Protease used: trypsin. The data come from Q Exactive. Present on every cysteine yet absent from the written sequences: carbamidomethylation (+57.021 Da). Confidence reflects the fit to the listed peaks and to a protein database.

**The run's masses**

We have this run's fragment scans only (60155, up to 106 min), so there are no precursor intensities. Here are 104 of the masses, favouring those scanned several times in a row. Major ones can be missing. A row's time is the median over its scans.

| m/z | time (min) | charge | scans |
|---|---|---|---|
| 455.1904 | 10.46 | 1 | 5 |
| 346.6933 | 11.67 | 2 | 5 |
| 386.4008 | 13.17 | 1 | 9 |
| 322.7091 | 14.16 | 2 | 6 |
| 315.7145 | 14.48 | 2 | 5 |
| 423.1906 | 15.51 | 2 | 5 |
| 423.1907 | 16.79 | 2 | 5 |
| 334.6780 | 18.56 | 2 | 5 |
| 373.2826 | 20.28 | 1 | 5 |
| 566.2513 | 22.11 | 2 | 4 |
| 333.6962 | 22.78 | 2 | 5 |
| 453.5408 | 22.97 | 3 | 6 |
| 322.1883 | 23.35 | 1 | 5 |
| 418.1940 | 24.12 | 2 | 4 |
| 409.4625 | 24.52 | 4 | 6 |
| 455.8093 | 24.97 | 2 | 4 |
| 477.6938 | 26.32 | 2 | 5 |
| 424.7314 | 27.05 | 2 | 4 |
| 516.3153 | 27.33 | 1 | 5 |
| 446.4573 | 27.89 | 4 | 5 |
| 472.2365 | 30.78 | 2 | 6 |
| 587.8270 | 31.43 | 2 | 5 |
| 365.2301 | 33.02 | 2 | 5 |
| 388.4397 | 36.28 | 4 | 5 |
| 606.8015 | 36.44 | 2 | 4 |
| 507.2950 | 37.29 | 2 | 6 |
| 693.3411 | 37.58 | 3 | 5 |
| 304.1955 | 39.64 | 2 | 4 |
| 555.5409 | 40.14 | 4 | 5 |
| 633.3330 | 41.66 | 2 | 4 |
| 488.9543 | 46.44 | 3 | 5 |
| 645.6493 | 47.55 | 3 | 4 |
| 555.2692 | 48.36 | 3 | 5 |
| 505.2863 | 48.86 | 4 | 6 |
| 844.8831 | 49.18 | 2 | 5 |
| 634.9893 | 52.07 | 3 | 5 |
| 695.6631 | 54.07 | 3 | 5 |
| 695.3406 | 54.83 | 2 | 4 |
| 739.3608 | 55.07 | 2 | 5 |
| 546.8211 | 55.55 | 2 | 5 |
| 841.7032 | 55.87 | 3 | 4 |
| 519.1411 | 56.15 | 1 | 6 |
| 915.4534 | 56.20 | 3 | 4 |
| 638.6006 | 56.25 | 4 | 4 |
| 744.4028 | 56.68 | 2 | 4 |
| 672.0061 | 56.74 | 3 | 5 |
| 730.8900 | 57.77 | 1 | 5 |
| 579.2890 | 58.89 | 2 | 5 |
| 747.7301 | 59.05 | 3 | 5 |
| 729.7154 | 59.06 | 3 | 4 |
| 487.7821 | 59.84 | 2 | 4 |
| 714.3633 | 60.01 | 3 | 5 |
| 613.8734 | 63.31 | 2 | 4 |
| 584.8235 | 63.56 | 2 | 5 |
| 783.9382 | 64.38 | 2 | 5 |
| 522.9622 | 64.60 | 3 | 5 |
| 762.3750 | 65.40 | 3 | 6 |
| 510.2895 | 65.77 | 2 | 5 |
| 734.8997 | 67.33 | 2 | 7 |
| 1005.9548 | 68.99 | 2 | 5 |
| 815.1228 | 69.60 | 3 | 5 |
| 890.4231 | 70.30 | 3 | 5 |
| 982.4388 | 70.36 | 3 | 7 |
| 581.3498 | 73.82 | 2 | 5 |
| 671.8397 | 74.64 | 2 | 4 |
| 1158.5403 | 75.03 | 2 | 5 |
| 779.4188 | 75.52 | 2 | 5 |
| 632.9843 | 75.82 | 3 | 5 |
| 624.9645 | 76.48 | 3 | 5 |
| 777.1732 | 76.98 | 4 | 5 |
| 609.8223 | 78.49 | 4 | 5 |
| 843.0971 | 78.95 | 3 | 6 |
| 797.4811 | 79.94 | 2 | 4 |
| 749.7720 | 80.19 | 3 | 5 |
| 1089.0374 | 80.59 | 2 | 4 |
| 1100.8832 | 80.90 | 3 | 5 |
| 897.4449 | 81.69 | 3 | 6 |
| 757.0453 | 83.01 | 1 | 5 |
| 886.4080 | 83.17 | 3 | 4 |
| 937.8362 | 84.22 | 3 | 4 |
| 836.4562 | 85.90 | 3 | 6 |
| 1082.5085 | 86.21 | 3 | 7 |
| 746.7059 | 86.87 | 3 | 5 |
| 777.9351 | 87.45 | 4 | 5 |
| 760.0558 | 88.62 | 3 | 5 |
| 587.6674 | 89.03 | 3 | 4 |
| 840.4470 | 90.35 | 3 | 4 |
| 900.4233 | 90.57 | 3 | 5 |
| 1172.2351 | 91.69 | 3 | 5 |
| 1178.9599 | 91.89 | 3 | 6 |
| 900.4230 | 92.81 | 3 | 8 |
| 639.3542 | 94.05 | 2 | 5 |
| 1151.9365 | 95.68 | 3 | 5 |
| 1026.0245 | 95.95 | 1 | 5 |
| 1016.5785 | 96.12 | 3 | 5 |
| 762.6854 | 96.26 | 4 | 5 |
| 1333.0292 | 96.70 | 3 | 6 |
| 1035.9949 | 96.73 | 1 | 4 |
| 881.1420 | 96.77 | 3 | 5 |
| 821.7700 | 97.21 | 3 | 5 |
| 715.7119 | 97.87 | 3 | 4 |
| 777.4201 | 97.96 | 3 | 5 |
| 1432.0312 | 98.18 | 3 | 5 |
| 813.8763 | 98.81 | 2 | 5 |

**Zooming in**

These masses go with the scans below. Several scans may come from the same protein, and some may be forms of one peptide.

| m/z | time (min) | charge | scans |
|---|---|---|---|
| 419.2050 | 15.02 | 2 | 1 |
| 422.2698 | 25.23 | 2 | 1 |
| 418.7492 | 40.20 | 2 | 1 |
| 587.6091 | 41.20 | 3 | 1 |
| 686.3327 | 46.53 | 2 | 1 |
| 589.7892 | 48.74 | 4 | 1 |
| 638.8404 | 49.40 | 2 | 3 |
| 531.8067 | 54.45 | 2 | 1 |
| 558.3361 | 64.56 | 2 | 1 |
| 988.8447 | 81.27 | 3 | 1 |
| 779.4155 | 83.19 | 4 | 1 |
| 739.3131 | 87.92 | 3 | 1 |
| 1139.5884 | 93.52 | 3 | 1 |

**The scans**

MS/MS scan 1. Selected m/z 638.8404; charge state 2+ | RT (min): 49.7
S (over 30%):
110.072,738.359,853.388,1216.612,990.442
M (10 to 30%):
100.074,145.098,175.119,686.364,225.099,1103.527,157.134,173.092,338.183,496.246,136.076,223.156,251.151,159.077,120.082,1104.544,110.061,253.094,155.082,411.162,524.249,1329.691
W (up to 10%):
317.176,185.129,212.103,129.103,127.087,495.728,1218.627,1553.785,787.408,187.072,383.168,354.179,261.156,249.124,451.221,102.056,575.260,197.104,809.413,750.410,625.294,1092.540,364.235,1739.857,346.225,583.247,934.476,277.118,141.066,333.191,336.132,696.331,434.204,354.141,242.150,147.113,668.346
Candidates, best first:
- ALGTFTPGAQWK: fairly high
Assignments:
immonium F: 120.082
y1-H2O: 129.103
y1: 147.113
a2: 157.134
b2: 185.129
b3: 242.150
y2: 333.191
y6: 686.364
y7: 787.408
y8: 934.476
y10: 1092.540
Apparently also in the isolation window: ATGESHILLHDTWFER (3+), giving b2 173.092, y1 175.119, b6 583.247, b7 696.331, y5 738.359, b8 809.413, y6 853.388, y7 990.442, y8 1103.527, y9 1216.612, y10 1329.691, y12 1553.785, y14 1739.857

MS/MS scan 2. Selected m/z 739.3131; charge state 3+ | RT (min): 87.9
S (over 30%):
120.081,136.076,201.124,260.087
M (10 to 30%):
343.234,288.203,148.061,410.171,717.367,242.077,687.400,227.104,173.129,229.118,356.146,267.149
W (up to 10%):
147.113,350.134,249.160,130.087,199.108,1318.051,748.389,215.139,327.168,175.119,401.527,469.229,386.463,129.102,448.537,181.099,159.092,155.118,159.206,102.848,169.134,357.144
Candidates, best first: no peptide assigned

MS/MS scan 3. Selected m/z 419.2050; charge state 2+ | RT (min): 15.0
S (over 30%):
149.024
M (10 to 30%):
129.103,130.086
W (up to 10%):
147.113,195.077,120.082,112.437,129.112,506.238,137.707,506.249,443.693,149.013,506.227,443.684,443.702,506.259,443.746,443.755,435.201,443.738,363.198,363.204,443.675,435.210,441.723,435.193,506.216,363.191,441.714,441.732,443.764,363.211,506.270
Candidates, best first: unidentified

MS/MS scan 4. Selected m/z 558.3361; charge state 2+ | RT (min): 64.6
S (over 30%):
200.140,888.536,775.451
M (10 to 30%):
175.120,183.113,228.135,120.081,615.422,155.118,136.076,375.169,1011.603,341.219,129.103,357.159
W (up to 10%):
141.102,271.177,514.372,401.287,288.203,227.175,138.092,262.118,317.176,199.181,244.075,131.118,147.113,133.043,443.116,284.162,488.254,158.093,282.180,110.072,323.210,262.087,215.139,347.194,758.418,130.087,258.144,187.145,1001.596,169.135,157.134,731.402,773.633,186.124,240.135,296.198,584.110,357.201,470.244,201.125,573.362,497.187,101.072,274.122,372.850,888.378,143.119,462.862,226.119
Candidates, best first:
- NLLCTLILR: high
Assignments:
immonium C(cam): 133.043
y1-NH3: 158.093
y1: 175.120
int TL-CO: 187.145
int LL-CO: 199.181
a2: 200.140
int TL: 215.139
int LL: 227.175
b2: 228.135
int CT-H2O: 244.075
int CT: 262.087
y2-NH3: 271.177
int LC: 274.122
y2: 288.203
b3-H2O: 323.210
b3: 341.219
int LCT-H2O: 357.159
int LCT: 375.169
y3: 401.287
int LLCT: 488.254
y4: 514.372
y5: 615.422
y6-NH3: 758.418
y6: 775.451
y7: 888.536

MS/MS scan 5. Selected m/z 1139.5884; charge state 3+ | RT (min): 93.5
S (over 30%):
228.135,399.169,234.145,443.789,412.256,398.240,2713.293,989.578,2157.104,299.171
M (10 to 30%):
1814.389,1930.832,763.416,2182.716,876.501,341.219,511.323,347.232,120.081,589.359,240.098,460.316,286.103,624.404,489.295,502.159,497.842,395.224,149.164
Candidates, best first:
- LNIAVIQQNADPWDMSNFEQILLSSELLSK: fairly high
Assignments:
immonium F: 120.081
b2: 228.135
y2: 234.145
int NIA: 299.171
b3: 341.219
y3: 347.232
b4-NH3: 395.224
int NIAV: 398.240
int DPW: 399.169
b4: 412.256
y4: 460.316
b5: 511.323
y5: 589.359
b6: 624.404
y7: 763.416
y8: 876.501
y9: 989.578

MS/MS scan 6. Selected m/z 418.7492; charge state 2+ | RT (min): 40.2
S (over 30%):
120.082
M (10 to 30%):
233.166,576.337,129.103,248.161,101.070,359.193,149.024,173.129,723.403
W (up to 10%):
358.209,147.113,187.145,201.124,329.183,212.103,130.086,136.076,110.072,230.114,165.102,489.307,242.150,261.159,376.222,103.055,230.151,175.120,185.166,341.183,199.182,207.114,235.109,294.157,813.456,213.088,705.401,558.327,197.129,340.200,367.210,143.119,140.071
Candidates, best first:
- LFSLQTK: high
Assignments:
immonium F: 120.082
y1-H2O: 129.103
y1-NH3: 130.086
y1: 147.113
int SL-CO: 173.129
int SL: 201.124
int FS-CO: 207.114
int QT-H2O: 212.103
int QT: 230.114
y2-H2O: 230.151
a2: 233.166
int FS: 235.109
int LQ: 242.150
y2: 248.161
b2: 261.159
int SLQ: 329.183
y3-H2O: 358.209
y3-NH3: 359.193
y3: 376.222
y4: 489.307
y5-H2O: 558.327
y5: 576.337
y6-H2O: 705.401
y6: 723.403

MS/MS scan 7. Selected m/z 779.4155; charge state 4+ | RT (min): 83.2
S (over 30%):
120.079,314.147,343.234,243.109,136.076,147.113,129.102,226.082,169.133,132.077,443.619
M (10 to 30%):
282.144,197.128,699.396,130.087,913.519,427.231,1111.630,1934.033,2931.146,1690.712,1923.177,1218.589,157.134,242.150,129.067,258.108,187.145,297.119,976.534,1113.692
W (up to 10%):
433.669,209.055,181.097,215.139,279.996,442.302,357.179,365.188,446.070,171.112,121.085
Candidates, best first:
- NQALVFMDTYIFGKDFLPTTIQEVPVK: fairly high
Assignments:
immonium F: 120.079
y1-H2O: 129.102
y1-NH3: 130.087
immonium Y: 136.076
y1: 147.113
int VP-CO: 169.133
int TI-CO: 187.145
int VP: 197.128
int TI: 215.139
b2-NH3: 226.082
int IQ: 242.150
b2: 243.109
int QE: 258.108
b3-NH3: 297.119
b3: 314.147
y3: 343.234
int QEV: 357.179
b4: 427.231
y4: 442.302
y6: 699.396
y10: 1111.630

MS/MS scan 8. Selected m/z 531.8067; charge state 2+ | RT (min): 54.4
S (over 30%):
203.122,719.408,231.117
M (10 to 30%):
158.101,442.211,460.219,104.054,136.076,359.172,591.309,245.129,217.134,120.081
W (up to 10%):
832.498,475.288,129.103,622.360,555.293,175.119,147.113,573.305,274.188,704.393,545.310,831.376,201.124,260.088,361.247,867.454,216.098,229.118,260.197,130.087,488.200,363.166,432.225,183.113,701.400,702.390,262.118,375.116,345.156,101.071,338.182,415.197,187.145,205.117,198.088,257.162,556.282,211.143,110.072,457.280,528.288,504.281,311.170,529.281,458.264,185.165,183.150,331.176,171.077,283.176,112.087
Candidates, best first:
- MVIPFNTIK: high
Assignments:
immonium M: 104.054
immonium F: 120.081
y1-H2O: 129.103
y1-NH3: 130.087
y1: 147.113
int IP-CO: 183.150
int NT-H2O: 198.088
a2: 203.122
int IP: 211.143
int NT: 216.098
int PF-CO: 217.134
b2: 231.117
int PF: 245.129
y2: 260.197
int FN: 262.118
int FNT-H2O: 345.156
int PFN: 359.172
y3: 361.247
int FNT: 363.166
y4-H2O: 457.280
y4-NH3: 458.264
int PFNT: 460.219
y4: 475.288
int PFNTI: 573.305
y5: 622.360
y6-H2O: 701.400
y6-NH3: 702.390
y6: 719.408
y7: 832.498

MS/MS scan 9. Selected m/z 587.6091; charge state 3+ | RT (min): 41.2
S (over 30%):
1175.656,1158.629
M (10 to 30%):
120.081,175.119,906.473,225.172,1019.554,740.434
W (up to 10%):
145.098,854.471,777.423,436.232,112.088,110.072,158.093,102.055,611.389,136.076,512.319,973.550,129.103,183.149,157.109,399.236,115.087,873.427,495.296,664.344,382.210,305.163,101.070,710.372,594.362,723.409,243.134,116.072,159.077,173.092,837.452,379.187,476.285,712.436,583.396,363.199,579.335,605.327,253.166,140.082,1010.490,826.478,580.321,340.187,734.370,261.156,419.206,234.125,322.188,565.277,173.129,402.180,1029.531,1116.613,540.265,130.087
Candidates, best first:
- TASAEYQHYAVAMYR: fairly high
Assignments:
immonium Q: 101.070
immonium E: 102.055
immonium H: 110.072
immonium R-NH3: 112.088
immonium Y: 136.076
a2: 145.098
y1-H2O: 157.109
y1-NH3: 158.093
b2: 173.092
y1: 175.119
y4: 540.265
y6: 710.372
y7: 873.427
y8: 1010.490
Apparently also in the isolation window: RIELVENFR (2+), giving y2 322.188, b3 399.236, y3 436.232, b4 512.319, y4 565.277, b5 611.389, y5 664.344, b6 740.434, y6 777.423, b7 854.471, y7 906.473, y8 1019.554

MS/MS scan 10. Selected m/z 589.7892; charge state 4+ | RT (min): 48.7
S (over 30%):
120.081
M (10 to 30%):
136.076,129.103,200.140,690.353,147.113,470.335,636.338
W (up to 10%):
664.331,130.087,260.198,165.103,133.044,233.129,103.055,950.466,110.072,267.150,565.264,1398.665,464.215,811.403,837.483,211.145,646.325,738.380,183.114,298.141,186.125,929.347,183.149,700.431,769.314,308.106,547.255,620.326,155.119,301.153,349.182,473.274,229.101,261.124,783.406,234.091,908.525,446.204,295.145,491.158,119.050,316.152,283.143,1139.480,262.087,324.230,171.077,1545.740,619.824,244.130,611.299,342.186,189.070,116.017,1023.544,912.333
Candidates, best first:
- YGKDTVFFCTNDAHTEPLLK: high
Assignments:
immonium H: 110.072
immonium F: 120.081
y1-H2O: 129.103
y1-NH3: 130.087
immonium C(cam): 133.044
immonium Y: 136.076
y1: 147.113
int PL-CO: 183.149
int GK: 186.125
int PL: 211.145
int CT-CO: 234.091
int KD: 244.130
y2: 260.198
int CT: 262.087
int FF-CO: 267.150
int FF: 295.145
int DTV-H2O: 298.141
int GKD: 301.153
int FC: 308.106
int DTV: 316.152
int PLL: 324.230
b4-H2O: 446.204
b4: 464.215
y4: 470.335
int CTND: 491.158
b5-H2O: 547.255
b5: 565.264
y11 2+: 619.824
a6: 636.338
b6-H2O: 646.325
b6: 664.331
y6: 700.431
a7: 783.406
b7: 811.403
y7: 837.483
y8: 908.525
y9: 1023.544
y12: 1398.665
y13: 1545.740

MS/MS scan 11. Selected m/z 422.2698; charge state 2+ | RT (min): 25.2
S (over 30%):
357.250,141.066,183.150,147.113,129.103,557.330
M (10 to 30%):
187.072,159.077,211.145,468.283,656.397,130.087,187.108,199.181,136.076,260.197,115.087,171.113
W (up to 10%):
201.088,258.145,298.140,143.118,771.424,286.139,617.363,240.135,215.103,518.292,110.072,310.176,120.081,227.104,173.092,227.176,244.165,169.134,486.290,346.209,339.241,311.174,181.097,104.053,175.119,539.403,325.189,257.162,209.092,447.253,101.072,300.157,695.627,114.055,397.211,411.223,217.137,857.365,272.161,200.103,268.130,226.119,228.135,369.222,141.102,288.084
Candidates, best first:
- LIVATAQK: high
Assignments:
immonium Q: 101.072
y1-H2O: 129.103
y1-NH3: 130.087
y1: 147.113
a2: 199.181
b2: 227.176
y2-H2O: 257.162
y2-NH3: 258.145
y3: 346.209
y4: 447.253
y5: 518.292
y6: 617.363
Apparently also in the isolation window: ADVAEPIK (2+), giving b2 187.072, y2 260.197, b3 286.139, y3 357.250, y4 486.290, y5 557.330, y6 656.397, y7 771.424

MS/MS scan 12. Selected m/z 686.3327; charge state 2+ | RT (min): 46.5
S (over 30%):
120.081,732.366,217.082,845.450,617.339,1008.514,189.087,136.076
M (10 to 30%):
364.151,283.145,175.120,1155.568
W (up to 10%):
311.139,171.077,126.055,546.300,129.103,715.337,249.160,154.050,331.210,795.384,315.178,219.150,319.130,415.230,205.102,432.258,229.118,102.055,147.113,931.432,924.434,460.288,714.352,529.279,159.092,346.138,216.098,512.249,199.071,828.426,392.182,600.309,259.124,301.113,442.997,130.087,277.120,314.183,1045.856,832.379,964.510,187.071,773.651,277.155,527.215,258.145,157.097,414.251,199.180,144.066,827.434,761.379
Candidates, best first:
- SEFYIDANTGVR: high
Assignments:
immonium E: 102.055
immonium F: 120.081
int GV-CO: 129.103
immonium Y: 136.076
int GV: 157.097
y1: 175.120
int DA: 187.071
a2: 189.087
b2-H2O: 199.071
int NT: 216.098
b2: 217.082
int ID: 229.118
int YI-CO: 249.160
int TGV: 258.145
int EF: 277.120
int YI: 277.155
int FY-CO: 283.145
int DAN: 301.113
int FY: 311.139
y3-NH3: 314.183
y3: 331.210
b3-H2O: 346.138
b3: 364.151
int YID: 392.182
y4-H2O: 414.251
y4-NH3: 415.230
y4: 432.258
b4: 527.215
y5-NH3: 529.279
y5: 546.300
y6-NH3: 600.309
y6: 617.339
y7-H2O: 714.352
y7-NH3: 715.337
y7: 732.366
y8-H2O: 827.434
y8-NH3: 828.426
y8: 845.450
y9: 1008.514

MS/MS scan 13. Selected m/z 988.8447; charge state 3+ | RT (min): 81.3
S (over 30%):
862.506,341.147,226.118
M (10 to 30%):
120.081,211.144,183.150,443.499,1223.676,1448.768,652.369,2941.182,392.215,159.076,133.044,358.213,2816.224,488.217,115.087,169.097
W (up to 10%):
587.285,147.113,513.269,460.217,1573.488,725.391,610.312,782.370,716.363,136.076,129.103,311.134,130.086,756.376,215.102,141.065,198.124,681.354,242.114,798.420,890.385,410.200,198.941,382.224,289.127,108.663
Candidates, best first:
- SATSLASVIGTEACPAPQDFVPIFLSSAK: fairly high
Assignments:
immonium F: 120.081
y1-H2O: 129.103
y1-NH3: 130.086
immonium C(cam): 133.044
b2-H2O: 141.065
y1: 147.113
b2: 159.076
int PA: 169.097
int PI-CO: 183.150
int PQ-CO: 198.124
int PI: 211.144
int PQ: 226.118
b3-H2O: 242.114
int PQD: 341.147
int PIF: 358.213
y4: 392.215
int PQDF: 488.217
b6-H2O: 513.269
int PQDFV: 587.285
y6: 652.369
y8: 862.506
y11: 1223.676

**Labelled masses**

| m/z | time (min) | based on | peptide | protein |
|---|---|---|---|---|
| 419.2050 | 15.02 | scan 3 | unassigned | - |
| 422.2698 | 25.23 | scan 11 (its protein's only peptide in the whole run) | LIVATAQK | troD (rests on one peptide) |
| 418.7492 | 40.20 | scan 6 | LFSLQTK | lnt |
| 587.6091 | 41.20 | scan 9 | TASAEYQHYAVAMYR | lnt |
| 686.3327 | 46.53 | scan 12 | SEFYIDANTGVR | DUF3798 domain-containing protein (A0A0B7GZD5) |
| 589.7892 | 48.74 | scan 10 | YGKDTVFFCTNDAHTEPLLK | DUF3798 domain-containing protein (A0A0B7GZD5) |
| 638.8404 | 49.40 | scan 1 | ALGTFTPGAQWK | DUF3798 domain-containing protein (A0A0B7GZD5) |
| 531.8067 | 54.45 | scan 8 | MVIPFNTIK | Uncharacterized protein (A0A0B7GUN6) |
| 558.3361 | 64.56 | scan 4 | NLLCTLILR | Biotin--(Acetyl-CoA-carboxylase) ligase (A0A0B7GR48) |
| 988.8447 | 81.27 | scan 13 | SATSLASVIGTEACPAPQDFVPIFLSSAK | Biotin--(Acetyl-CoA-carboxylase) ligase (A0A0B7GR48) |
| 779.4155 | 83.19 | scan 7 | NQALVFMDTYIFGKDFLPTTIQEVPVK | DUF3798 domain-containing protein (A0A0B7GZD5) |
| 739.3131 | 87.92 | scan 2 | unassigned | - |
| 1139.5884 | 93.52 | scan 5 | LNIAVIQQNADPWDMSNFEQILLSSELLSK | lnt |

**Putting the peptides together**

- Scans 1, 7, 10 and 12: 4 peptides of DUF3798 domain-containing protein (FUT82_04205, A0A0B7GZD5, Treponema phagedenis). These scans cover residues 240-259, 353-376 and 379-405 of its 413 residues.
- Scans 4 and 13: 2 peptides of Biotin--(Acetyl-CoA-carboxylase) ligase (FUT82_04140, A0A0B7GR48, Treponema phagedenis). These scans cover residues 65-73 and 148-176 of its 242 residues.
- Scans 5, 6 and 9: 3 peptides of Apolipoprotein N-acyltransferase (lnt, A0A0B7GZB8, Treponema phagedenis). These scans cover residues 227-256, 381-387 and 430-444 of its 555 residues.